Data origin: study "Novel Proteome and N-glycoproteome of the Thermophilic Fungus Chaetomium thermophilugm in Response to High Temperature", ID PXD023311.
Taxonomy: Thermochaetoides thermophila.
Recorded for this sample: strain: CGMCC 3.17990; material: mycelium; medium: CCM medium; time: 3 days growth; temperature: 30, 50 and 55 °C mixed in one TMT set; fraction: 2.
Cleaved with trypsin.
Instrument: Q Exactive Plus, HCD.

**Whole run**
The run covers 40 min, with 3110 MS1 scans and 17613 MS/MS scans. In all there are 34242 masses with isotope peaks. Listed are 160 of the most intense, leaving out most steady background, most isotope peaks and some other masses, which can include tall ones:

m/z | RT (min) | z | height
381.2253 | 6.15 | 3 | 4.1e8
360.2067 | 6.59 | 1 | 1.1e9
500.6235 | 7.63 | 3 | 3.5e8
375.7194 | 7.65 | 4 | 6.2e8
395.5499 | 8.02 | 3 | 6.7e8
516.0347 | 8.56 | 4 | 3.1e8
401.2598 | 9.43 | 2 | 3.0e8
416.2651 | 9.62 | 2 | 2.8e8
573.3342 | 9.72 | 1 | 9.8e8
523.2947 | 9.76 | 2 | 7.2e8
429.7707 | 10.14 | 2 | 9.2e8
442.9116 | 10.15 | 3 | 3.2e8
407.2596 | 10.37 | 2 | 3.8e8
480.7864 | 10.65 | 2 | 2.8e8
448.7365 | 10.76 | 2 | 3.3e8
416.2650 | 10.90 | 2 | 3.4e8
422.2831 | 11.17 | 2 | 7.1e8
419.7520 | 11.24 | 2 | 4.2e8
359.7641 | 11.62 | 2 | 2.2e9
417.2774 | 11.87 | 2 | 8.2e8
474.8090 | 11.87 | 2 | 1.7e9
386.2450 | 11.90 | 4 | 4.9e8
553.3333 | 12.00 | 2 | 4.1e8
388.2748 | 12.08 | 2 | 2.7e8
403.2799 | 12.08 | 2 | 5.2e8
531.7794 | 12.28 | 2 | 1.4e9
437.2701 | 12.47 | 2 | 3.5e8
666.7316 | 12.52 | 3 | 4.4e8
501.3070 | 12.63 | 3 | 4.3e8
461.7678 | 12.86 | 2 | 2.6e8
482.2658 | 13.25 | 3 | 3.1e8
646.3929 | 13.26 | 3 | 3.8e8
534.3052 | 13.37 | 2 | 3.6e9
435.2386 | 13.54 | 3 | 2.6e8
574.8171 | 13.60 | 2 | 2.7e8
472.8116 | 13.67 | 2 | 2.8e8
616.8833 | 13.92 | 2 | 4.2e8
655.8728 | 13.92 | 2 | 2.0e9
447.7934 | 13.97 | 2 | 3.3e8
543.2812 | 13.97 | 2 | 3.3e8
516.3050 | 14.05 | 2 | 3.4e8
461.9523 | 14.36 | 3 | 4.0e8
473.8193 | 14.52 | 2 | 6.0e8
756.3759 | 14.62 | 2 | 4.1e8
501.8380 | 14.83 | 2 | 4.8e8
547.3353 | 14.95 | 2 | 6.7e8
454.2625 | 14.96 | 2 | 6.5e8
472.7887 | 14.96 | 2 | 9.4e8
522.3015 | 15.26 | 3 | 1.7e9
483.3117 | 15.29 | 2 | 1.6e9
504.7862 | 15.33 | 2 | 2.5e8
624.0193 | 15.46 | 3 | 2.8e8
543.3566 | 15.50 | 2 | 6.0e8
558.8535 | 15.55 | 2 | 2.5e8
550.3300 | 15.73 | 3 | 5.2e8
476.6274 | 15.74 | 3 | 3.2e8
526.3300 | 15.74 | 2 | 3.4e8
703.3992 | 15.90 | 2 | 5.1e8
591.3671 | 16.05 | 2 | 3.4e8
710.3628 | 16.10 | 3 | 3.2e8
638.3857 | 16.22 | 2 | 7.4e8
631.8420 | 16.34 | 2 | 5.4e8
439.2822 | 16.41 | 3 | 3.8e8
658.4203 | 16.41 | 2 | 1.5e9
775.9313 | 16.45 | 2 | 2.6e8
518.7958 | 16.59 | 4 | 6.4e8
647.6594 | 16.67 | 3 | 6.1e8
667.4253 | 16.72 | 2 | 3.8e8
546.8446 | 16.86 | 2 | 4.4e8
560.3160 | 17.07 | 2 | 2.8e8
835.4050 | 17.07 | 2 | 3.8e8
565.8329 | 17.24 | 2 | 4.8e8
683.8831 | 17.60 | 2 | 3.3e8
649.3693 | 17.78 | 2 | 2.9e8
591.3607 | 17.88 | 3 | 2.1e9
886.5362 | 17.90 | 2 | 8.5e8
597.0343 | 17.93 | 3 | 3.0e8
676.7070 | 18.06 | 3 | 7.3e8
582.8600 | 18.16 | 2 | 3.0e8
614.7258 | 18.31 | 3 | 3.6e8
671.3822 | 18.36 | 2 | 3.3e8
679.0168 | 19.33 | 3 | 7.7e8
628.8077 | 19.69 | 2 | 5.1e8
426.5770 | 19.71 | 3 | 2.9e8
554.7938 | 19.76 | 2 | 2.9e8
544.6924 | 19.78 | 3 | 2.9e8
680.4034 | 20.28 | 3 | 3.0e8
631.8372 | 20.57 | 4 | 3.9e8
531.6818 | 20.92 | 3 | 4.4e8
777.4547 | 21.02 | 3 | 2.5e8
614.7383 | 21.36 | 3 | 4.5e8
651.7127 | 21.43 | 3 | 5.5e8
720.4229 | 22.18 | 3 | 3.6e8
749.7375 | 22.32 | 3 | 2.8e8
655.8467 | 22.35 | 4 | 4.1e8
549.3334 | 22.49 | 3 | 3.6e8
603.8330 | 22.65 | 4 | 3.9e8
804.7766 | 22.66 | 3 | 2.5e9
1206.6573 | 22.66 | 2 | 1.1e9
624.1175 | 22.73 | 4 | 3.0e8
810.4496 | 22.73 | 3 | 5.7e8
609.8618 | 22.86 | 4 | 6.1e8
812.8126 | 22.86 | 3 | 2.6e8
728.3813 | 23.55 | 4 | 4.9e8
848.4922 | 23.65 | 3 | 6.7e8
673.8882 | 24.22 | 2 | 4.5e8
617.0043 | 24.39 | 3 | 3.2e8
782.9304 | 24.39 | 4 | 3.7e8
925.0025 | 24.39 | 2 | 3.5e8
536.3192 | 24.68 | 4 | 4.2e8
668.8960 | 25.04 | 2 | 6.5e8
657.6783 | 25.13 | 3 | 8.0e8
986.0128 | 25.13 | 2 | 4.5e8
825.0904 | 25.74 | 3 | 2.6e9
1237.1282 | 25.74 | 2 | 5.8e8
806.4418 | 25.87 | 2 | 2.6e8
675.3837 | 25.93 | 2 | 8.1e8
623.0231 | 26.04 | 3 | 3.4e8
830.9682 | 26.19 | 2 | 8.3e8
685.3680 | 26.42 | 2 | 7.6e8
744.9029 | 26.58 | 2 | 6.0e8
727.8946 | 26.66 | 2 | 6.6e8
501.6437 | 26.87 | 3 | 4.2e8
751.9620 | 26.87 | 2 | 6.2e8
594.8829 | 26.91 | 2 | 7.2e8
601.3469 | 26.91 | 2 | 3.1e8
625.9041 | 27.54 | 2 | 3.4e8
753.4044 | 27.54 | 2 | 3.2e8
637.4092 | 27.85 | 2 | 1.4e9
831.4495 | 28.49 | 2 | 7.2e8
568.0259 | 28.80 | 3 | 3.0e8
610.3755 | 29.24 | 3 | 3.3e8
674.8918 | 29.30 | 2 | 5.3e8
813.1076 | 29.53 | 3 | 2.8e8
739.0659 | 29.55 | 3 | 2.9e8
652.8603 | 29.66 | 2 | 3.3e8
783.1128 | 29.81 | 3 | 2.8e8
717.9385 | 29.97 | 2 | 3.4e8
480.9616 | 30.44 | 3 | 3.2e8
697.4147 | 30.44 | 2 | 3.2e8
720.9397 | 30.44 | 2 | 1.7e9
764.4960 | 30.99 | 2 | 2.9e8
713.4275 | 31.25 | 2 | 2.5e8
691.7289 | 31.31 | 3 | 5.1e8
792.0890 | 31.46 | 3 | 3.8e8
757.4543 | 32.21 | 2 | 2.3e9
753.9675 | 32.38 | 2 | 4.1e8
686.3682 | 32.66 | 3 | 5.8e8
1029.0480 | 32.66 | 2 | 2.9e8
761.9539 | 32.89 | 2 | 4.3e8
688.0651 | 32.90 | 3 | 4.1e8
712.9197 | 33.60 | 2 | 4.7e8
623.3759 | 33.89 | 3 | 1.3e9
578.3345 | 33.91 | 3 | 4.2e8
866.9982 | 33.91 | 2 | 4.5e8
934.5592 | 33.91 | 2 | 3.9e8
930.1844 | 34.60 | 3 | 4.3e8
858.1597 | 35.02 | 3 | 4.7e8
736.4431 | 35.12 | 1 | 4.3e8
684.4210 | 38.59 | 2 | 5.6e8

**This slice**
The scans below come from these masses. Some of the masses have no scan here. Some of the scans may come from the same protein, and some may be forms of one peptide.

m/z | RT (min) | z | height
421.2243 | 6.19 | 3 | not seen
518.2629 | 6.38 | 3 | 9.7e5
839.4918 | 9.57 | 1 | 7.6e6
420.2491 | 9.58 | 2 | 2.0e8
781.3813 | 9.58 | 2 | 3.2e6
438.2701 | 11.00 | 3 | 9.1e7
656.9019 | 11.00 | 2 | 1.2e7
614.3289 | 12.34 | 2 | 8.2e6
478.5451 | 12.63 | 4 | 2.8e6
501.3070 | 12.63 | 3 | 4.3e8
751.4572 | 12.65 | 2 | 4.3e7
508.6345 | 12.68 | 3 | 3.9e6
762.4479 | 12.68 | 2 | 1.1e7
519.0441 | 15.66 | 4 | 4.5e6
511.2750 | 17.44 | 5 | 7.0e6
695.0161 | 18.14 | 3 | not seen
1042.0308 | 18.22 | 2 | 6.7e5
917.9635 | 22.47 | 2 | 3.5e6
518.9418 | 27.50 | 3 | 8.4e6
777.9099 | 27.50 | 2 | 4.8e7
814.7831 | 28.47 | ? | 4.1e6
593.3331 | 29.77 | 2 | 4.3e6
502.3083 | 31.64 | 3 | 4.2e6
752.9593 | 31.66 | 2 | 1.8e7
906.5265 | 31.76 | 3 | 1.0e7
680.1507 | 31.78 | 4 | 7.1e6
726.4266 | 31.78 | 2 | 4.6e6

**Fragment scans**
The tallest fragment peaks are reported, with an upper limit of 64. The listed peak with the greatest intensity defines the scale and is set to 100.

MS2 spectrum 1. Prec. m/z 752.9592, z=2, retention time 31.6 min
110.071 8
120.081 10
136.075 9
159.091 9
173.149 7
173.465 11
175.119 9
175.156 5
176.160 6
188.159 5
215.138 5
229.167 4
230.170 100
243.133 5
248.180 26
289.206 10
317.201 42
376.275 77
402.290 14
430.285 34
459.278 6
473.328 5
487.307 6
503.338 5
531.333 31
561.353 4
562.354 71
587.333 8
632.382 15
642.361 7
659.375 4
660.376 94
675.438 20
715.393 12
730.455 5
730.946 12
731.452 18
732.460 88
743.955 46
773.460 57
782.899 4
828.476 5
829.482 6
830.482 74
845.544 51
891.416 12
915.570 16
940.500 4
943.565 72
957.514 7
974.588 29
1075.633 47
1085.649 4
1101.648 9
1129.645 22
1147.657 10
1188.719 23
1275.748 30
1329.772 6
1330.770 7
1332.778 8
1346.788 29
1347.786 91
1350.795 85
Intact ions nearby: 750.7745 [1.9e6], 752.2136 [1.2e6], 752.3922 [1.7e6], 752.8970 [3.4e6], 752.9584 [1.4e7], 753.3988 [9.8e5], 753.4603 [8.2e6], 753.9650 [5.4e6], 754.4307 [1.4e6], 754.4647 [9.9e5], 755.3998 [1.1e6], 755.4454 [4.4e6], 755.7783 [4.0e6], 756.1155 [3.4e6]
ID: (tmt)-SLTELGLWK(tmt)
Estimated confidence: confident
Could also be: -
Source protein: Endoplasmic reticulum junction formation protein lunapark (CTHT_0011300, G0S0U8, Chaetomium thermophilum)
Ions assigned: W immonium at 159.091, int(LT) at 215.138, intact tag at 230.170, int(EL) at 243.133, a(1) at 289.206, b(1) at 317.201, y(1) at 376.275, a(2) at 402.290, b(2) at 430.285, a(3) at 503.338, b(3) at 531.333, y(2) at 562.354, a(4) at 632.382, b(4)-H2O at 642.361, b(4) at 660.376, y(3) at 675.438, y(4) at 732.460, parent-H2O(2+) at 743.955, b(5) at 773.460, b(6) at 830.482, y(5) at 845.544, a(7) at 915.570, b(7) at 943.565, y(6) at 974.588, y(7) at 1075.633, a(8) at 1101.648, b(8) at 1129.645, y(8) at 1188.719

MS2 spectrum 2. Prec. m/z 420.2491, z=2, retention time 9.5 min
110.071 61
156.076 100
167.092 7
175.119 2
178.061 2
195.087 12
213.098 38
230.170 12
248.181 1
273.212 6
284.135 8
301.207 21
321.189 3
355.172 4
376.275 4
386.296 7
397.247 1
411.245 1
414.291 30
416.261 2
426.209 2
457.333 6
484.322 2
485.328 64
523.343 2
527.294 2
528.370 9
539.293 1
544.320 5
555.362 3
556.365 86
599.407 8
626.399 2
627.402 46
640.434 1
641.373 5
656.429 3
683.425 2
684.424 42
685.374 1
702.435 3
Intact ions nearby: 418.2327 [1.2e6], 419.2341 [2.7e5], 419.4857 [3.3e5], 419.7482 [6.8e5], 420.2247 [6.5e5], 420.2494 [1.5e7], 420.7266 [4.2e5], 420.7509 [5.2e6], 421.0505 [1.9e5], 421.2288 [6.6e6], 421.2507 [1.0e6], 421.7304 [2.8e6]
ID: (tmt)-ALAAAGH
Estimated confidence: confident
Could also be: -
Source protein: 40S ribosomal protein S4 (CTHT_0012920, G0S1A6, Chaetomium thermophilum)
Ions assigned: H immonium at 110.071, y(1) at 156.076, y(2)-H2O at 195.087, y(2) at 213.098, intact tag at 230.170, a(1) at 273.212, y(3) at 284.135, b(1) at 301.207, y(4) at 355.172, a(2) at 386.296, parent-H2O(2+) at 411.245, b(2) at 414.291, y(5) at 426.209, a(3) at 457.333, b(3) at 485.328, a(4) at 528.370, y(6) at 539.293, b(4) at 556.365, a(5) at 599.407, b(5) at 627.402, a(6) at 656.429, b(6) at 684.424

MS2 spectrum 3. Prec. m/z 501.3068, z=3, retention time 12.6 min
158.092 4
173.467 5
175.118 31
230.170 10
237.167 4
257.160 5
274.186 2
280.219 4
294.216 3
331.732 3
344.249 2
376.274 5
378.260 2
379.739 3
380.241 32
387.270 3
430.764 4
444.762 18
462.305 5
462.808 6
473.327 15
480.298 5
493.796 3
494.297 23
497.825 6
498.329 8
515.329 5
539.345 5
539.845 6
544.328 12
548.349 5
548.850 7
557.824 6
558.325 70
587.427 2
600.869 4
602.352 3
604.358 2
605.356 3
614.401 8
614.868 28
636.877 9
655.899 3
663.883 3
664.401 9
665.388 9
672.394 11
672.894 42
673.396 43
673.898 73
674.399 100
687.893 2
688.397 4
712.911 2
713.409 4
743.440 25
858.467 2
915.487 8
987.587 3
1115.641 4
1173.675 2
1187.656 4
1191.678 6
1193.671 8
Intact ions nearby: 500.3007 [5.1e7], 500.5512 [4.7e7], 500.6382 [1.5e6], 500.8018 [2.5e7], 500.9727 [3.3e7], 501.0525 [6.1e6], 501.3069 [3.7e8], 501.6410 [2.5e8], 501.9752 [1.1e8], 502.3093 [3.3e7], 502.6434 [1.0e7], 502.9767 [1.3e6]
ID: (tmt)-K(tmt)GDEVQIVR
Estimated confidence: confident
Could also be: -
Source protein: 60S ribosomal protein L26-like protein (CTHT_0007360, G0RYN9, Chaetomium thermophilum)
Ions assigned: y(1)-NH3 at 158.092, y(1) at 175.118, intact tag at 230.170, y(2)-NH3 at 257.160, y(2) at 274.186, b(1)(2+) at 294.216, b(3)(2+) at 380.241, y(3) at 387.270, b(4)(2+) at 444.762, b(5)(2+) at 494.297, y(4) at 515.329, b(6)(2+) at 558.325, b(1) at 587.427, y(5) at 614.401, b(7)(2+) at 614.868, b(8)(2+) at 664.401, y(6) at 743.440, y(7) at 858.467, y(8) at 915.487, b(5) at 987.587, b(6) at 1115.641

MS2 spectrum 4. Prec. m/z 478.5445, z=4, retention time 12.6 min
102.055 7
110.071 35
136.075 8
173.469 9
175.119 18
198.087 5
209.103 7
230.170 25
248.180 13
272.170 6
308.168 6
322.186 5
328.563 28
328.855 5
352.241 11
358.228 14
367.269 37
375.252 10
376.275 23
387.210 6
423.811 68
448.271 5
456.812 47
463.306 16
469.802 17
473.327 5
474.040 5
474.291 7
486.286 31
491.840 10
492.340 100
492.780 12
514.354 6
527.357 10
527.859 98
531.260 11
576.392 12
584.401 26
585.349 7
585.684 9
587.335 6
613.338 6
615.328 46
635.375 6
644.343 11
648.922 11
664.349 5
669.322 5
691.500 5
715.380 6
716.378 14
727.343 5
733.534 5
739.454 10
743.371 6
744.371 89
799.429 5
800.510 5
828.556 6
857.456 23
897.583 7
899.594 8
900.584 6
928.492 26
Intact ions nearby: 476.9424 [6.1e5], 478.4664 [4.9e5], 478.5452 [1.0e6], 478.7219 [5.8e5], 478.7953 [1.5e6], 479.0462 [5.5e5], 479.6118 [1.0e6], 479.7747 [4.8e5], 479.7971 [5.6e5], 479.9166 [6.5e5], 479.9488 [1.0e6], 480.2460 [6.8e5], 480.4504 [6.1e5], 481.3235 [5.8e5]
ID: (tmt)-QQEEIAHIK(tmt)K(tmt)
Estimated confidence: confident
Could also be: -
Source protein: Putative ABC transporter protein (CTHT_0068740, G0SH54, Chaetomium thermophilum)
Ions assigned: E immonium at 102.055, H immonium at 110.071, int(AH) at 209.103, intact tag at 230.170, int(IAH) at 322.186, y(4)(3+) at 328.563, y(5)(3+) at 352.241, b(1) at 358.228, y(2)(2+) at 367.269, y(1) at 376.275, y(3)(2+) at 423.811, parent-H2O(4+) at 474.040, parent-NH3(4+) at 474.291, b(2) at 486.286, y(4)(2+) at 492.340, y(5)(2+) at 527.859, y(6)(2+) at 584.401, a(3) at 587.335, b(3) at 615.328, y(7)(2+) at 648.922, a(4) at 716.378, b(4)-NH3 at 727.343, y(2) at 733.534, b(4) at 744.371, b(5) at 857.456, b(6) at 928.492

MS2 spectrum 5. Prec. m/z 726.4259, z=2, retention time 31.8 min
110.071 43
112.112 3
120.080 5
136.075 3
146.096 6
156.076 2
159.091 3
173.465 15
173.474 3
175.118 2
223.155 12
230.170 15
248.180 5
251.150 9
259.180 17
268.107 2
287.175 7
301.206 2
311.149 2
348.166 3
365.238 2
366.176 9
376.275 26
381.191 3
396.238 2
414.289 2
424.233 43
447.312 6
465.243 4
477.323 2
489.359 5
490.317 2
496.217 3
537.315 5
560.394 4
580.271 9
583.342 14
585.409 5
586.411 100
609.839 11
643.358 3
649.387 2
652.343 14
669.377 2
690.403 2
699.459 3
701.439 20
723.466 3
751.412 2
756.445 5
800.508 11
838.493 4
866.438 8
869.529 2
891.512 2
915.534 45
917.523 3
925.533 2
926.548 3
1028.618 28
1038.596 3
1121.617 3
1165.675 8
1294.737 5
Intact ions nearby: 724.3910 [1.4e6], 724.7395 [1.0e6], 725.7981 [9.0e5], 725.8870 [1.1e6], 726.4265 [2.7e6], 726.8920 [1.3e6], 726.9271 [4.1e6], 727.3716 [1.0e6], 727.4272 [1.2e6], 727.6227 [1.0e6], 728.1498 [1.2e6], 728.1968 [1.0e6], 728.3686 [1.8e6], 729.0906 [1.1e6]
ID: none found

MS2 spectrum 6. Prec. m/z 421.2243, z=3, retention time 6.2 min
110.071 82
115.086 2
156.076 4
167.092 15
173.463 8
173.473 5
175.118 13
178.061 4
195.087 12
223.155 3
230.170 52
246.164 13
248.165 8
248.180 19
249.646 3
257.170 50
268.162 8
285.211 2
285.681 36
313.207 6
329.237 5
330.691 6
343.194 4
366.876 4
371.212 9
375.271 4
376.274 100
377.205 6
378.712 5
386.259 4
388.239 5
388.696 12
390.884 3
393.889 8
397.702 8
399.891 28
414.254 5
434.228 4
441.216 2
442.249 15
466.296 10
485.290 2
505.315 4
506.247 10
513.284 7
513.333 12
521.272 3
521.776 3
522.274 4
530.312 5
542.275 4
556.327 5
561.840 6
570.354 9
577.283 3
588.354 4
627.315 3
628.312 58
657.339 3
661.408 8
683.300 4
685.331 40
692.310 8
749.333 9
ID: (tmt)-M(ox)EADGHK(tmt)
Estimated confidence: confident
Could also be: -
Source protein: RNA helicase (CTHT_0052410, G0SDN5, Chaetomium thermophilum)
Ions assigned: H immonium at 110.071, int(GH-CO) at 167.092, int(GH) at 195.087, intact tag at 230.170, y(2)(2+) at 257.170, y(3)(2+) at 285.681, y(4)(2+) at 343.194, y(1) at 376.274, b(1) at 377.205, y(5)(2+) at 378.712, parent-CH4SO(3+) at 399.891, y(6)-H2O(2+) at 434.228, b(2)-CH4SO at 442.249, b(2) at 506.247, b(3)-CH4SO at 513.284, y(2) at 513.333, y(3) at 570.354, b(3) at 577.283, b(4)-CH4SO at 628.312, b(5)-CH4SO at 685.331, b(4) at 692.310, b(5) at 749.333

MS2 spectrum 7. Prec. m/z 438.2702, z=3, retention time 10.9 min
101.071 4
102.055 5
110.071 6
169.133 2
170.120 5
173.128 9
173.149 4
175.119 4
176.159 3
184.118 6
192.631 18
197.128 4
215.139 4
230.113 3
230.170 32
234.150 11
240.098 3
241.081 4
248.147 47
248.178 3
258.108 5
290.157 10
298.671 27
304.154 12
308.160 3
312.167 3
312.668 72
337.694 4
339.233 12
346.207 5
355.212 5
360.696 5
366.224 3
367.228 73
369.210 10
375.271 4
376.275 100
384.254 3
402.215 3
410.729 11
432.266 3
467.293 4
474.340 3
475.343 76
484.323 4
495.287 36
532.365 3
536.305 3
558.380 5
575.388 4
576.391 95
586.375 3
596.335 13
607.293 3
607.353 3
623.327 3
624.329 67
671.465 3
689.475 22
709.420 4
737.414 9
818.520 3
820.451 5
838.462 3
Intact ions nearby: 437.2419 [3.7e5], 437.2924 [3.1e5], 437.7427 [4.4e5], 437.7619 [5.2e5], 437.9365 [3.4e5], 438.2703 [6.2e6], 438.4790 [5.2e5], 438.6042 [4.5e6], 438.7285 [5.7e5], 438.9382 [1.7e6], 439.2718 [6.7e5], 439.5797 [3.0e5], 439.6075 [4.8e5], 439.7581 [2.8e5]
ID: (tmt)-HQELTVK(tmt)
Estimated confidence: confident
Could also be: -
Source protein: RNA helicase (CTHT_0052410, G0SDN5, Chaetomium thermophilum)
Ions assigned: Q immonium at 101.071, E immonium at 102.055, H immonium at 110.071, b(1)(2+) at 184.118, int(LT-H2O) at 197.128, int(LT) at 215.139, int(QE-CO) at 230.113, intact tag at 230.170, int(QE-H2O) at 240.098, b(2)(2+) at 248.147, int(QE) at 258.108, b(3)-NH3(2+) at 304.154, b(3)(2+) at 312.668, a(1) at 339.233, b(4)-NH3(2+) at 360.696, b(1) at 367.228, b(4)(2+) at 369.210, y(1) at 376.275, b(5)-H2O(2+) at 410.729, parent-H2O(3+) at 432.266, a(2) at 467.293, y(2) at 475.343, b(2) at 495.287, y(3)-H2O at 558.380, y(3) at 576.391, a(3) at 596.335, b(3) at 624.329, y(4)-H2O at 671.465, y(4) at 689.475, a(4) at 709.420, b(4) at 737.414, y(5) at 818.520, b(5)-H2O at 820.451, b(5) at 838.462

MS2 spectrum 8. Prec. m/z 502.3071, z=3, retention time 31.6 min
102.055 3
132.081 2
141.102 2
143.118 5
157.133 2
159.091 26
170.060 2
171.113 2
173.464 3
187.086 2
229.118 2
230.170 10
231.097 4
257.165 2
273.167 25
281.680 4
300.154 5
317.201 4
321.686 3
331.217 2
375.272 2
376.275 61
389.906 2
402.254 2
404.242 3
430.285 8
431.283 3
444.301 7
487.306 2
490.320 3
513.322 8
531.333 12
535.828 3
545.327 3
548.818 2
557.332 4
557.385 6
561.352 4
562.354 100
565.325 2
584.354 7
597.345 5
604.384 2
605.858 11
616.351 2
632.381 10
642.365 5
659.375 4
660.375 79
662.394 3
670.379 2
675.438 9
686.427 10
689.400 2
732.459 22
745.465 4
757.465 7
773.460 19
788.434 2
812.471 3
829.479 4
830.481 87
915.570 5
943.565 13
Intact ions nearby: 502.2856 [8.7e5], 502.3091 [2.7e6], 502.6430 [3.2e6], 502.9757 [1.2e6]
The same neutral mass as scan 1, at another charge and at about the same time. Shared peaks include that scan's b(4), b(5), b(6), b(7), y(1), y(2), y(3) and y(4).
ID: (tmt)-SLTELGLWK(tmt)
Estimated confidence: confident
Could also be: -
Source protein: Endoplasmic reticulum junction formation protein lunapark (CTHT_0011300, G0S0U8, Chaetomium thermophilum)
Ions assigned: E immonium at 102.055, int(LG-CO) at 143.118, W immonium at 159.091, int(LG) at 171.113, intact tag at 230.170, int(TE) at 231.097, y(2)-NH3(2+) at 273.167, y(2)(2+) at 281.680, int(ELG) at 300.154, b(1) at 317.201, y(1) at 376.275, b(2) at 430.285, b(3)-H2O at 513.322, b(3) at 531.333, y(2)-NH3 at 545.327, y(2) at 562.354, a(4) at 632.381, b(4)-H2O at 642.365, b(4) at 660.375, y(3) at 675.438, y(4) at 732.459, a(5) at 745.465, b(5) at 773.460, b(6)-H2O at 812.471, b(6) at 830.481, a(7) at 915.570, b(7) at 943.565

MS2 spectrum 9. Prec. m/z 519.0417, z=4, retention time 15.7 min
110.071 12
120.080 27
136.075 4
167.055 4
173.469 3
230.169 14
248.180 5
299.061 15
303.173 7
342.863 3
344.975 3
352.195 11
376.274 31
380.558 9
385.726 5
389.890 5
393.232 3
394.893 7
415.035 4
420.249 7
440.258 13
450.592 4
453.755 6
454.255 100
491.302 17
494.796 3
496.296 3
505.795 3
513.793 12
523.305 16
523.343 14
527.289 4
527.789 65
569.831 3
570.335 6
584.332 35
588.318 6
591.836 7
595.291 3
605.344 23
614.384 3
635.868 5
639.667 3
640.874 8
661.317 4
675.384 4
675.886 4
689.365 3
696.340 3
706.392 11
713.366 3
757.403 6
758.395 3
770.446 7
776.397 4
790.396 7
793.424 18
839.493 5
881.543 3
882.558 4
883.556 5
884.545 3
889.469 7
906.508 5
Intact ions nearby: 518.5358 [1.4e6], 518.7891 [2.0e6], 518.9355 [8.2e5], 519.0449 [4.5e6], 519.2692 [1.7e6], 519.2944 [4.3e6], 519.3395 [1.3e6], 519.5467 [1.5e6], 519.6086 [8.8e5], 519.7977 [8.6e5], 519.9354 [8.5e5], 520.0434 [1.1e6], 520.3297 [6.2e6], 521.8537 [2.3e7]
ID: (tmt)-RQNAAHFLLSTNDK(tmt)
Estimated confidence: probable
Could also be: -
Source protein: Protein phosphatase PP2A regulatory subunit B (CTHT_0010180, G0S0I9, Chaetomium thermophilum)
Ions assigned: H immonium at 110.071, F immonium at 120.080, intact tag at 230.169, y(3)(2+) at 303.173, b(7)(3+) at 352.195, y(1) at 376.274, b(5)(2+) at 385.726, b(8)(3+) at 389.890, y(6)(2+) at 453.755, b(6)(2+) at 454.255, y(2) at 491.302, b(7)(2+) at 527.789, b(8)(2+) at 584.332, y(3)-NH3 at 588.318, y(3) at 605.344, b(9)(2+) at 640.874, b(10)-H2O(2+) at 675.384, b(10)-H2O(2+) M+1 at 675.886, y(4)-NH3 at 689.365, y(4) at 706.392, b(5) at 770.446, y(5)-NH3 at 776.397, y(5) at 793.424, y(6) at 906.508

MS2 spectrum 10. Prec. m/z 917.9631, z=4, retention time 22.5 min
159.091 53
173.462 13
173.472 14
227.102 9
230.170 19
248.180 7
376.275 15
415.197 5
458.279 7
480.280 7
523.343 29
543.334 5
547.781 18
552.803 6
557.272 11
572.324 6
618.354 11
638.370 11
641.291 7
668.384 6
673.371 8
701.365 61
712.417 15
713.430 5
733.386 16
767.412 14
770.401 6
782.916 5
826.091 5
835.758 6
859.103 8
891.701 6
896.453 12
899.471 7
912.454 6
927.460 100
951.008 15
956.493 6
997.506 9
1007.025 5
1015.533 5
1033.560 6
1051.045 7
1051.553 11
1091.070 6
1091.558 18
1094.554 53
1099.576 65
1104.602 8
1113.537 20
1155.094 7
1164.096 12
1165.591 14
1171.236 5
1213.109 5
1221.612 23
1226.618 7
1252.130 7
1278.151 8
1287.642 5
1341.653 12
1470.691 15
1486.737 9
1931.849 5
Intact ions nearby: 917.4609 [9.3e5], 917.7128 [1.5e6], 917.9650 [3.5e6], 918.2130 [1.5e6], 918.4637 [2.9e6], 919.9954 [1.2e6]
ID: (tmt)-VENEPEWLDEPAEGK(tmt)PSHAPTEEDFK(tmt) at M+1
Estimated confidence: confident
Could also be: -
Source protein: Uncharacterized protein (CTHT_0033390, G0S5R9, Chaetomium thermophilum)
Ions assigned: W immonium at 159.091, int(EP) at 227.102, intact tag at 230.170, y(1) at 376.275, int(WLD) at 415.197, b(2) at 458.279, y(2) at 523.343, y(7)(2+) at 547.781, b(3) at 572.324, y(3) at 638.370, int(PEWLD) at 641.291, a(4) at 673.371, b(4) at 701.365, int(PAEGK(tmt)) at 712.417, y(16)(3+) at 733.386, y(4) at 767.412, y(5) at 896.453, a(6) at 899.471, b(6) at 927.460, y(13)(2+) at 951.008, y(6) at 997.506, y(14)-NH3(2+) at 1007.025, y(14)(2+) at 1015.533, y(15)(2+) at 1051.045, y(15)(2+) M+1 at 1051.553, y(16)-NH3(2+) at 1091.070, b(15)(2+) at 1091.558, y(7) at 1094.554, y(16)(2+) at 1099.576, b(7) at 1113.537, y(17)-H2O(2+) at 1155.094, y(17)(2+) at 1164.096, y(8) at 1165.591, y(18)(2+) at 1221.612, b(8) at 1226.618, b(18)(2+) at 1252.130, y(19)(2+) at 1278.151, b(19)(2+) at 1287.642, b(9) at 1341.653, b(10) at 1470.691, y(11) at 1486.737

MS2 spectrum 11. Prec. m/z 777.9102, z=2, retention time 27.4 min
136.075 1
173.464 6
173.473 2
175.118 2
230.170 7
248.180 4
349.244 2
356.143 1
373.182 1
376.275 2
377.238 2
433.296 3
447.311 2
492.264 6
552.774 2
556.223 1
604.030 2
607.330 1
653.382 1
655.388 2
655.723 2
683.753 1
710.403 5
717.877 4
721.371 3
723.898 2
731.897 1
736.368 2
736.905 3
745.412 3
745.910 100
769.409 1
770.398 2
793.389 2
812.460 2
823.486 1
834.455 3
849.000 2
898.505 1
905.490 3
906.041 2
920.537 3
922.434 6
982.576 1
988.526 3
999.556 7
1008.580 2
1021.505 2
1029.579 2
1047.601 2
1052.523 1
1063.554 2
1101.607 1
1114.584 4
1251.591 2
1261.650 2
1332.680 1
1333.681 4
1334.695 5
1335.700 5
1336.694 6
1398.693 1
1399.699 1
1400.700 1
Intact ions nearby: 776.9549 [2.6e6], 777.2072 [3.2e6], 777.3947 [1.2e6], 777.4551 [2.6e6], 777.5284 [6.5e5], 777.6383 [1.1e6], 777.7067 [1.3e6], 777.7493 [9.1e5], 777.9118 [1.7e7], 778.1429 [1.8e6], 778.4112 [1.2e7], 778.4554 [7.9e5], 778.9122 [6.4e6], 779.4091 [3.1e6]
ID: (tmt)-FDTGALAM(ox)ITGGR
Estimated confidence: probable
Could also be: -
Source protein: 40S ribosomal protein S4 (CTHT_0012920, G0S1A6, Chaetomium thermophilum)
Ions assigned: y(1) at 175.118, intact tag at 230.170, a(1) at 349.244, y(4)-NH3 at 373.182, b(1) at 377.238, b(2) at 492.264, b(5) at 721.371, parent-CH4SO(2+) at 745.910, b(6) at 834.455, y(10)-CH4SO at 898.505, b(7) at 905.490, b(8)-CH4SO at 988.526, y(11)-CH4SO at 999.556, b(8) at 1052.523, y(11) at 1063.554, b(9)-CH4SO at 1101.607, y(12)-CH4SO at 1114.584

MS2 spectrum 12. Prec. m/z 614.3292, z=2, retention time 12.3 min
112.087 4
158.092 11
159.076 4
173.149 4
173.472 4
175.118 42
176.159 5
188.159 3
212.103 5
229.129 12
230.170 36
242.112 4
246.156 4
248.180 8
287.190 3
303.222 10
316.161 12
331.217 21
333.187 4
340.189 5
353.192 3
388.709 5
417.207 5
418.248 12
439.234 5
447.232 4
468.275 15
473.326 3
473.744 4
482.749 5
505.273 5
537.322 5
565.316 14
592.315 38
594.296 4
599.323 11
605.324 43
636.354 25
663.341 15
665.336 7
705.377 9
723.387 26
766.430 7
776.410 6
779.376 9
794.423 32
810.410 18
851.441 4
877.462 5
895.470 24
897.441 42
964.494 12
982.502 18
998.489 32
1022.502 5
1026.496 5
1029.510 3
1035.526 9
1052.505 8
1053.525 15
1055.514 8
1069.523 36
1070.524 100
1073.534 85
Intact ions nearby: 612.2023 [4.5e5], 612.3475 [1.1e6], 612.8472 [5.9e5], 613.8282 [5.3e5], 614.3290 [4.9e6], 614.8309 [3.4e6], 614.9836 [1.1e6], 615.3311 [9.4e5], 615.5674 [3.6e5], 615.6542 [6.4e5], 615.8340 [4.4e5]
ID: (tmt)-TSFASATSAR
Estimated confidence: confident
Could also be: -
Source protein: Uncharacterized protein (CTHT_0033390, G0S5R9, Chaetomium thermophilum)
Ions assigned: R-NH3 immonium at 112.087, y(1)-NH3 at 158.092, int(AS) at 159.076, y(1) at 175.118, y(2)-NH3 at 229.129, intact tag at 230.170, y(2) at 246.156, a(1) at 303.222, y(3)-NH3 at 316.161, b(1) at 331.217, y(3) at 333.187, y(4)-NH3 at 417.207, b(2) at 418.248, y(5) at 505.273, a(3) at 537.322, b(3) at 565.316, parent-H2O(2+) at 605.324, b(4) at 636.354, y(7) at 663.341, b(5)-H2O at 705.377, b(5) at 723.387, a(6) at 766.430, b(6)-H2O at 776.410, b(6) at 794.423, y(8) at 810.410, b(7)-H2O at 877.462, b(7) at 895.470, y(9) at 897.441, b(8)-H2O at 964.494, b(8) at 982.502, b(9)-H2O at 1035.526

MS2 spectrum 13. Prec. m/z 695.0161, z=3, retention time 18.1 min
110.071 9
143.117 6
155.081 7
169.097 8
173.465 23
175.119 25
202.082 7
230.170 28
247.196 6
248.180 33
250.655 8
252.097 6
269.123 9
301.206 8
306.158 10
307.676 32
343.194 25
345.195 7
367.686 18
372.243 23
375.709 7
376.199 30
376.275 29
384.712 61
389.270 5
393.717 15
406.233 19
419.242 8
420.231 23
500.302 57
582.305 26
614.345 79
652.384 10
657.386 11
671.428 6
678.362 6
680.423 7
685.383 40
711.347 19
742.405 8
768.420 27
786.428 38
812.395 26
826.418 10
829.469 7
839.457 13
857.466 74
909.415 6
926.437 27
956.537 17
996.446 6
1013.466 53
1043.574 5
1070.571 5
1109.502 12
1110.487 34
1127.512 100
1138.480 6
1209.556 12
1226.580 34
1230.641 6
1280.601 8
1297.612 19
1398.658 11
ID: (tmt)-AAQNATAVNSNTEYLMR
Estimated confidence: confident
Could also be: -
Source protein: Uncharacterized protein (CTHT_0033390, G0S5R9, Chaetomium thermophilum)
Ions assigned: y(1) at 175.119, int(NS) at 202.082, intact tag at 230.170, b(1) at 301.206, y(2) at 306.158, int(ATAV) at 343.194, b(2) at 372.243, y(3) at 419.242, b(3) at 500.302, y(4) at 582.305, b(4) at 614.345, a(5) at 657.386, b(5) at 685.383, y(5) at 711.347, b(6)-H2O at 768.420, b(6) at 786.428, y(6) at 812.395, a(7) at 829.469, b(7)-H2O at 839.457, b(7) at 857.466, y(7)-NH3 at 909.415, y(7) at 926.437, b(8) at 956.537, y(8)-NH3 at 996.446, y(8) at 1013.466, b(9) at 1070.571, y(9)-H2O at 1109.502, y(9)-NH3 at 1110.487, y(9) at 1127.512, y(10)-NH3 at 1209.556, y(10) at 1226.580, y(11)-NH3 at 1280.601, y(11) at 1297.612, y(12) at 1398.658

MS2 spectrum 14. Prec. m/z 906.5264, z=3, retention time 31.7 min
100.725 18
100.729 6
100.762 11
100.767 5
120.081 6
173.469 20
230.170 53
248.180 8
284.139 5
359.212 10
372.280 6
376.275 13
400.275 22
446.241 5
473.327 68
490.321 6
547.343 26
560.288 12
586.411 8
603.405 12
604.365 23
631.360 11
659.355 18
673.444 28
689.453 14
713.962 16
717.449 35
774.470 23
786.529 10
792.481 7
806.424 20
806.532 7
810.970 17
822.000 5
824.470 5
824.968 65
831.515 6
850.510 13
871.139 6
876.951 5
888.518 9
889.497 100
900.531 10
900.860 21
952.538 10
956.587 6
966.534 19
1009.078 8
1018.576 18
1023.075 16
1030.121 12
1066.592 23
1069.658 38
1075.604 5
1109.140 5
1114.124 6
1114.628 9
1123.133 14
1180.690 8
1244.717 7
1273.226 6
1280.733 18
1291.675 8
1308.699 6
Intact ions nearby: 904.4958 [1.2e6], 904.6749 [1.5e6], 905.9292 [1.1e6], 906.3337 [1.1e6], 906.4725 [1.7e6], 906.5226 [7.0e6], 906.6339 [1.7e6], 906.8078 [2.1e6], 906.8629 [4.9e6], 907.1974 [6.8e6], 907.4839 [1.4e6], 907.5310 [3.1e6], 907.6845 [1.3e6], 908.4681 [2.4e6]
ID: (tmt)-ESNVFVIGSEK(tmt)PWISLPK(tmt)
Estimated confidence: probable
Could also be: -
Source protein: 40S ribosomal protein S4 (CTHT_0012920, G0S1A6, Chaetomium thermophilum)
Ions assigned: F immonium at 120.081, intact tag at 230.170, int(PW) at 284.139, b(1) at 359.212, y(1) at 376.275, b(2) at 446.241, y(2) at 473.327, b(3) at 560.288, y(3) at 586.411, a(4) at 631.360, b(4) at 659.355, y(4) at 673.444, y(8)(2+) at 713.962, y(5) at 786.529, b(5) at 806.424, y(10)(2+) at 822.000, b(11)(2+) at 824.968, y(11)(2+) at 850.510, parent-H2O(3+) at 900.531, parent-NH3(3+) at 900.860, y(13)(2+) at 956.587, b(13)(2+) at 966.534, b(7) at 1018.576, b(14)(2+) at 1023.075, y(14)(2+) at 1030.121, b(15)(2+) at 1066.592, y(7) at 1069.658, b(8) at 1075.604, b(16)-H2O(2+) at 1114.124, b(16)-NH3(2+) at 1114.628, b(16)(2+) at 1123.133, b(10) at 1291.675

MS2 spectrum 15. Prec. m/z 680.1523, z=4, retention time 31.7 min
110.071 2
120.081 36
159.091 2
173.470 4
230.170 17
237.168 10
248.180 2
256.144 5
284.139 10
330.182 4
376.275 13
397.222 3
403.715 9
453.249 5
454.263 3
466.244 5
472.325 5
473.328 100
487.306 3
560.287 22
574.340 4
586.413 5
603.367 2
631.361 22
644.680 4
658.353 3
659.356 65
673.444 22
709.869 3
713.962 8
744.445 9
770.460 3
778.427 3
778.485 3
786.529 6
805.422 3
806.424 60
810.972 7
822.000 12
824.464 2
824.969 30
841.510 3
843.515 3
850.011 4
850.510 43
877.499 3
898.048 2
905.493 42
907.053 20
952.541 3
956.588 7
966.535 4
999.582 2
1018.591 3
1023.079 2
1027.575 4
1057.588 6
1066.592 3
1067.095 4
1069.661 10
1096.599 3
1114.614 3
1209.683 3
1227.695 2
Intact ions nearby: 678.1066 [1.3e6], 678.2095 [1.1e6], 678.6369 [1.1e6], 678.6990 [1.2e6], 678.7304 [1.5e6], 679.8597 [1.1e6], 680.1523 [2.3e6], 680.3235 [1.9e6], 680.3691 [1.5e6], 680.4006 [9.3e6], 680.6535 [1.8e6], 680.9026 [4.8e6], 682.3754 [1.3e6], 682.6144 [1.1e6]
The same neutral mass as scan 14, at another charge and at about the same time. The peaks in common include that scan's y(3), y(4), y(5), y(7), y(8)(2+), y(10)(2+), y(11)(2+) and y(13)(2+).
ID: (tmt)-ESNVFVIGSEK(tmt)PWISLPK(tmt)
Estimated confidence: confident
Could also be: -
Source protein: 40S ribosomal protein S4 (CTHT_0012920, G0S1A6, Chaetomium thermophilum)
Ions assigned: F immonium at 120.081, W immonium at 159.091, intact tag at 230.170, y(2)(2+) at 237.168, int(PW-CO) at 256.144, int(PW) at 284.139, y(1) at 376.275, int(PWI) at 397.222, y(2) at 473.328, int(EK(tmt)) at 487.306, b(3) at 560.287, int(SEK(tmt)) at 574.340, y(3) at 586.413, a(4) at 631.361, b(4) at 659.356, y(4) at 673.444, y(8)(2+) at 713.962, a(5) at 778.427, y(9)(2+) at 778.485, y(5) at 786.529, b(5) at 806.424, y(10)(2+) at 822.000, b(11)(2+) at 824.969, y(11)-H2O(2+) at 841.510, y(11)(2+) at 850.510, a(6) at 877.499, y(12)-H2O(2+) at 898.048, b(6) at 905.493, y(12)(2+) at 907.053, y(13)(2+) at 956.588, b(13)(2+) at 966.535, b(14)(2+) at 1023.079, b(8)-H2O at 1057.588, b(15)(2+) at 1066.592, b(15)(2+) M+1 at 1067.095, y(7) at 1069.661, b(16)-NH3(2+) at 1114.614

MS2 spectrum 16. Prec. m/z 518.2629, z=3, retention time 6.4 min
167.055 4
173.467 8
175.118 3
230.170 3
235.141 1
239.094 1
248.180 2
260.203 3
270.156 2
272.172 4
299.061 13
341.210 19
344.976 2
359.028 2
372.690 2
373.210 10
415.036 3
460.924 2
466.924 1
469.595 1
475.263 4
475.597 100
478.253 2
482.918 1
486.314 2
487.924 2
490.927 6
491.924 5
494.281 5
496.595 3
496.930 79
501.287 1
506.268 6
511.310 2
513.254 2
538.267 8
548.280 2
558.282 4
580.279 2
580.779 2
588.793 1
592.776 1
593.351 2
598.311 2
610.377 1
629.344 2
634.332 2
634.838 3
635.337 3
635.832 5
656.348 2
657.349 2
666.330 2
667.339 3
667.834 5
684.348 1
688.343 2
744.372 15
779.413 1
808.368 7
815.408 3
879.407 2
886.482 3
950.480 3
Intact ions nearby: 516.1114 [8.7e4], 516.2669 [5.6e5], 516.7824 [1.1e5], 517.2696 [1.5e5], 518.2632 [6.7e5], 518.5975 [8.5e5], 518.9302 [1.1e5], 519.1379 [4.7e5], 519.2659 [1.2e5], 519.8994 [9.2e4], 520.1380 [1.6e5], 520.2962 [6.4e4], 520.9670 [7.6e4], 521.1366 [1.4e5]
ID: (tmt)-M(ox)TSQDAVM(ox)RPR
Estimated confidence: probable
Could also be: -
Source protein: Uncharacterized protein (CTHT_0068620, G0SH42, Chaetomium thermophilum)
Ions assigned: y(1) at 175.118, intact tag at 230.170, y(2) at 272.172, y(6)-CH4SO(2+) at 341.210, y(6)(2+) at 373.210, b(2) at 478.253, parent-CH4SO(3+) at 496.930, b(3)-CH4SO at 501.287, y(9)-CH4SO(2+) at 506.268, y(4)-CH4SO at 511.310, y(9)(2+) at 538.267, y(4)-NH3 at 558.282, y(10)-NH3(2+) at 580.279, y(10)-NH3(2+) M+1 at 580.779, y(10)(2+) at 588.793, y(5)-CH4SO at 610.377, b(4)-CH4SO at 629.344, y(5)-NH3 at 657.349, b(5)-CH4SO at 744.372, b(5) at 808.368, b(6)-CH4SO at 815.408, b(6) at 879.407

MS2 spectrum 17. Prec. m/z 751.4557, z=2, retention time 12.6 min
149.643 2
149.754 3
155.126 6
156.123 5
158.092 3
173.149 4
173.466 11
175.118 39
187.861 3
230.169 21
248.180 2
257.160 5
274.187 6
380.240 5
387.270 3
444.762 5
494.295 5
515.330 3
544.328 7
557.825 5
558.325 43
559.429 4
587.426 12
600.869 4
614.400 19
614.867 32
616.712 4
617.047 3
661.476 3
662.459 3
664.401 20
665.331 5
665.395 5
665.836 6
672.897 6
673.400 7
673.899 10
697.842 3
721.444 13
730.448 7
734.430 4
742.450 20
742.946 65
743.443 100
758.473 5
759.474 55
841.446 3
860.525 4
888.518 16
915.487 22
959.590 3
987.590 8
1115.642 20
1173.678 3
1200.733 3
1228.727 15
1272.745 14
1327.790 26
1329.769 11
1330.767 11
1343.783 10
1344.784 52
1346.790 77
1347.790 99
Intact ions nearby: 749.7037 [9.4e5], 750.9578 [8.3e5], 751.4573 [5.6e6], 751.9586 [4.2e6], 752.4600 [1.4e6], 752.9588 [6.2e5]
The same neutral mass as scan 3, at another charge and at about the same time. Recurring here: that scan's b(8)(2+), y(1), y(2), y(3), y(4), y(5), y(6) and y(8).
ID: (tmt)-K(tmt)GDEVQIVR
Estimated confidence: confident
Could also be: -
Source protein: 60S ribosomal protein L26-like protein (CTHT_0007360, G0RYN9, Chaetomium thermophilum)
Ions assigned: y(1)-NH3 at 158.092, y(1) at 175.118, intact tag at 230.169, y(2)-NH3 at 257.160, y(2) at 274.187, y(3) at 387.270, b(4)(2+) at 444.762, b(5)(2+) at 494.295, y(4) at 515.330, b(6)(2+) at 558.325, a(1) at 559.429, b(1) at 587.426, y(5) at 614.400, b(7)(2+) at 614.867, b(8)(2+) at 664.401, parent-H2O(2+) at 742.450, parent-NH3(2+) at 742.946, y(6) at 743.443, b(3) at 759.474, y(7)-NH3 at 841.446, a(4) at 860.525, b(4) at 888.518, y(8) at 915.487, a(5) at 959.590, b(5) at 987.590, b(6) at 1115.642, a(7) at 1200.733, b(7) at 1228.727, b(8) at 1327.790

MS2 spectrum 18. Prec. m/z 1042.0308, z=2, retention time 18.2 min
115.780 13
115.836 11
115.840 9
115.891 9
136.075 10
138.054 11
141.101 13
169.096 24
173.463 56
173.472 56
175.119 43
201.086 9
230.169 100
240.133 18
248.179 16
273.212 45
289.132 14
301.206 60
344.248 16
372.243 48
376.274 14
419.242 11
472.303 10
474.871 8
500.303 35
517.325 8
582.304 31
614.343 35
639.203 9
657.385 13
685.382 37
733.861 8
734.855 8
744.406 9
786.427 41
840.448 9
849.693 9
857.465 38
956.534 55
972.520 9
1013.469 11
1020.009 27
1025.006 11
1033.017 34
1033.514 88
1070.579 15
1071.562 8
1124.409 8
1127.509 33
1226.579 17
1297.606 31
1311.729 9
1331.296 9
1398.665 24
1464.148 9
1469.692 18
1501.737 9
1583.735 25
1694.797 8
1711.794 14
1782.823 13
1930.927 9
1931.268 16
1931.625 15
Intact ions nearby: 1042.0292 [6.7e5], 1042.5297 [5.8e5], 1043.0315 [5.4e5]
The same neutral mass as scan 13, at another charge and at about the same time. The peaks in common include that scan's y(1), y(3), y(4), y(8), y(9), y(10), y(11) and y(12).
ID: (tmt)-AAQNATAVNSNTEYLMR
Estimated confidence: probable
Could also be: -
Source protein: Uncharacterized protein (CTHT_0033390, G0S5R9, Chaetomium thermophilum)
Ions assigned: Y immonium at 136.075, y(1) at 175.119, intact tag at 230.169, a(1) at 273.212, y(2)-NH3 at 289.132, b(1) at 301.206, a(2) at 344.248, b(2) at 372.243, y(3) at 419.242, a(3) at 472.303, b(3) at 500.303, y(4) at 582.304, b(4) at 614.343, a(5) at 657.385, b(5) at 685.382, b(6) at 786.427, b(7) at 857.465, b(8) at 956.534, y(8) at 1013.469, parent-H2O(2+) at 1033.017, parent-NH3(2+) at 1033.514, b(9) at 1070.579, y(9) at 1127.509, y(10) at 1226.579, y(11) at 1297.606, y(12) at 1398.665, y(13) at 1469.692, b(13) at 1501.737, y(14) at 1583.735, y(15) at 1711.794, y(16) at 1782.823

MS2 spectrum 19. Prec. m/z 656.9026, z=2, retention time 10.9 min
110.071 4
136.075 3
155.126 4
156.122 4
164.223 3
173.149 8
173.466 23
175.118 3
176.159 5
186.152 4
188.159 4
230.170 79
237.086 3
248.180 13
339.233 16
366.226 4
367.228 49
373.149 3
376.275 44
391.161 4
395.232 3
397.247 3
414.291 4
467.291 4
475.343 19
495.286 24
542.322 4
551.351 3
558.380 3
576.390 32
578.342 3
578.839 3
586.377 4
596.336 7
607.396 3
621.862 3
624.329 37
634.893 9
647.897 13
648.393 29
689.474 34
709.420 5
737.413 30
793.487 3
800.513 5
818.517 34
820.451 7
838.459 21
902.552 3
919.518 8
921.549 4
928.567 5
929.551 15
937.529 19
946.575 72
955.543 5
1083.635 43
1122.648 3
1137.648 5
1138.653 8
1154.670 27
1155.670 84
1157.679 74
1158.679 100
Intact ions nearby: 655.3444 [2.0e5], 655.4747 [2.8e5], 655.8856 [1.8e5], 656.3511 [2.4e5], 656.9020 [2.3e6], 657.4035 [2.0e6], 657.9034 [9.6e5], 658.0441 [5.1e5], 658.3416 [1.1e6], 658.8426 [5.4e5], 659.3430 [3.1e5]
Same neutral mass as scan 7, in a different charge state and at about the same time. Recurring here: scan 7's b(3), b(4), b(5), y(1), y(2), y(3), y(4) and y(5).
ID: (tmt)-HQELTVK(tmt)
Estimated confidence: confident
Could also be: -
Source protein: RNA helicase (CTHT_0052410, G0SDN5, Chaetomium thermophilum)
Ions assigned: H immonium at 110.071, intact tag at 230.170, a(1) at 339.233, b(1) at 367.228, y(1) at 376.275, a(2) at 467.291, y(2) at 475.343, b(2) at 495.286, y(3)-H2O at 558.380, y(3) at 576.390, a(3) at 596.336, b(3) at 624.329, parent-H2O(2+) at 647.897, parent-NH3(2+) at 648.393, y(4) at 689.474, a(4) at 709.420, b(4) at 737.413, y(5)-H2O at 800.513, y(5) at 818.517, b(5)-H2O at 820.451, b(5) at 838.459, b(6)-H2O at 919.518, y(6)-H2O at 928.567, y(6)-NH3 at 929.551, b(6) at 937.529, y(6) at 946.575

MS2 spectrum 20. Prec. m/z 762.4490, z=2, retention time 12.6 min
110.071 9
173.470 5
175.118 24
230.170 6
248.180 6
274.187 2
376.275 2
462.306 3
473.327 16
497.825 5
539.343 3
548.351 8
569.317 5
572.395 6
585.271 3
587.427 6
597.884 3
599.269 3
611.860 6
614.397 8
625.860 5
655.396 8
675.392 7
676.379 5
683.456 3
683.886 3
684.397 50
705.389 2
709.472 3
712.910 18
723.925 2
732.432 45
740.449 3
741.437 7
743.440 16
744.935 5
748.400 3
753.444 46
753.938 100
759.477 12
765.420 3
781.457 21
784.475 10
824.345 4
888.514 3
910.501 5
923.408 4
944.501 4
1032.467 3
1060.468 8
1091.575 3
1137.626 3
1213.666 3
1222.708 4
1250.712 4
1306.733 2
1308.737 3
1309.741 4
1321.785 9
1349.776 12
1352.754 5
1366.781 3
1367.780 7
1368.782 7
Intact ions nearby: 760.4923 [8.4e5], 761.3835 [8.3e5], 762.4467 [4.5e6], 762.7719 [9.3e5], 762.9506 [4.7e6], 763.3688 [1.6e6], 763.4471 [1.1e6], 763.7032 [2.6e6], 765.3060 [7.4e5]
Relative to scan 3, the neutral mass is about 21.98 Da heavier. Shared peaks include that scan's b(1), y(1), y(2), y(5) and y(6). Moved by the same mass, divided by the ion's charge: scan 3's b(6) to 1137.626, b(6)(2+) to 569.317, b(7)(2+) to 625.860, b(8)(2+) to 675.392.
ID: (tmt)-K(tmt)GDEVQIVR and a sodium ion in place of a proton (+21.982 Da), position not fixed by the fragments
Estimated confidence: probable
Could also be: -
Source protein: 60S ribosomal protein L26-like protein (CTHT_0007360, G0RYN9, Chaetomium thermophilum)
Ions assigned: y(1) at 175.118, intact tag at 230.170, y(2) at 274.187, b(6)(2+) at 569.317, b(1) at 587.427, y(5) at 614.397, b(7)(2+) at 625.860, b(8)(2+) at 675.392, y(6) at 743.440, parent-H2O(2+) at 753.444, parent-NH3(2+) at 753.938, b(3) at 781.457, b(4) at 910.501, b(6) at 1137.626, a(7) at 1222.708, b(7) at 1250.712, a(8) at 1321.785, b(8) at 1349.776

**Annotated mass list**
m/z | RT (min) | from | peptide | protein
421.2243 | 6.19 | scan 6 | (tmt)-M(ox)EADGHK(tmt) | RNA helicase (G0SDN5)
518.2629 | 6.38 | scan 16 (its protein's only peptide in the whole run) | (tmt)-M(ox)TSQDAVM(ox)RPR | Uncharacterized protein (G0SH42) (rests on one peptide)
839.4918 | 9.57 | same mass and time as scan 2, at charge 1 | (tmt)-ALAAAGH | 40S ribosomal protein S4 (G0S1A6)
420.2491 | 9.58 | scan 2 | (tmt)-ALAAAGH | 40S ribosomal protein S4 (G0S1A6)
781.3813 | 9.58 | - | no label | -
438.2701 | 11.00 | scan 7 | (tmt)-HQELTVK(tmt) | RNA helicase (G0SDN5)
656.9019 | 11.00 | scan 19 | (tmt)-HQELTVK(tmt) | RNA helicase (G0SDN5)
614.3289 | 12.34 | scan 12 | (tmt)-TSFASATSAR | Uncharacterized protein (G0S5R9)
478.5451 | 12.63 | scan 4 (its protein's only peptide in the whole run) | (tmt)-QQEEIAHIK(tmt)K(tmt) | Putative ABC transporter protein (G0SH54) (rests on one peptide)
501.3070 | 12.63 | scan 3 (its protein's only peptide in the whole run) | (tmt)-K(tmt)GDEVQIVR | 60S ribosomal protein L26-like protein (G0RYN9) (rests on one peptide)
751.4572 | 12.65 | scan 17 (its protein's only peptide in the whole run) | (tmt)-K(tmt)GDEVQIVR | 60S ribosomal protein L26-like protein (G0RYN9) (rests on one peptide)
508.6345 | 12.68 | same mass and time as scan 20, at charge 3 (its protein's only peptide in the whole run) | (tmt)-K(tmt)GDEVQIVR with a sodium ion in place of a proton (+21.982 Da); the site is not settled | 60S ribosomal protein L26-like protein (G0RYN9) (rests on one peptide)
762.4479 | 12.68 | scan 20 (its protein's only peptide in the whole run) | (tmt)-K(tmt)GDEVQIVR plus a sodium ion in place of a proton (+21.982 Da), site not determined | 60S ribosomal protein L26-like protein (G0RYN9) (rests on one peptide)
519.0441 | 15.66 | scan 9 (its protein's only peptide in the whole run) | (tmt)-RQNAAHFLLSTNDK(tmt) | Protein phosphatase PP2A regulatory subunit B (G0S0I9) (rests on one peptide)
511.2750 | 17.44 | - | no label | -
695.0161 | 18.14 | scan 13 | (tmt)-AAQNATAVNSNTEYLMR | Uncharacterized protein (G0S5R9)
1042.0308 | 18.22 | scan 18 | (tmt)-AAQNATAVNSNTEYLMR | Uncharacterized protein (G0S5R9)
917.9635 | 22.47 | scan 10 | (tmt)-VENEPEWLDEPAEGK(tmt)PSHAPTEEDFK(tmt) at M+1 | Uncharacterized protein (G0S5R9)
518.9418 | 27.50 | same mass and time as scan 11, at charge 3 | (tmt)-FDTGALAM(ox)ITGGR | 40S ribosomal protein S4 (G0S1A6)
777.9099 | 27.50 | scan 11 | (tmt)-FDTGALAM(ox)ITGGR | 40S ribosomal protein S4 (G0S1A6)
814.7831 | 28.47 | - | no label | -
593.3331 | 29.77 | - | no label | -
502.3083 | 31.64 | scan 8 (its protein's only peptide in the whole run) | (tmt)-SLTELGLWK(tmt) | Endoplasmic reticulum junction formation protein lunapark (G0S0U8) (rests on one peptide)
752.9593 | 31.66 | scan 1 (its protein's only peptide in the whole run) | (tmt)-SLTELGLWK(tmt) | Endoplasmic reticulum junction formation protein lunapark (G0S0U8) (rests on one peptide)
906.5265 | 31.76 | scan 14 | (tmt)-ESNVFVIGSEK(tmt)PWISLPK(tmt) | 40S ribosomal protein S4 (G0S1A6)
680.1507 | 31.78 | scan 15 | (tmt)-ESNVFVIGSEK(tmt)PWISLPK(tmt) | 40S ribosomal protein S4 (G0S1A6)
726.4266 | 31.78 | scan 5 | no label | -

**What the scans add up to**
- Scans 2, 11, 14 and 15: 3 peptides of 40S ribosomal protein S4 (CTHT_0012920, G0S1A6, Chaetomium thermophilum). These scans cover residues 175-187, 222-239 and 258-264 of its 264 residues.
- Scans 6, 7 and 19: 2 peptides of RNA helicase (CTHT_0052410, G0SDN5, Chaetomium thermophilum). These scans cover residues 378-384 and 432-438 of its 580 residues.
- Scans 10, 12, 13 and 18: 3 peptides of Uncharacterized protein (CTHT_0033390, G0S5R9, Chaetomium thermophilum). These scans cover residues 89-98, 310-335 and 578-594 of its 885 residues.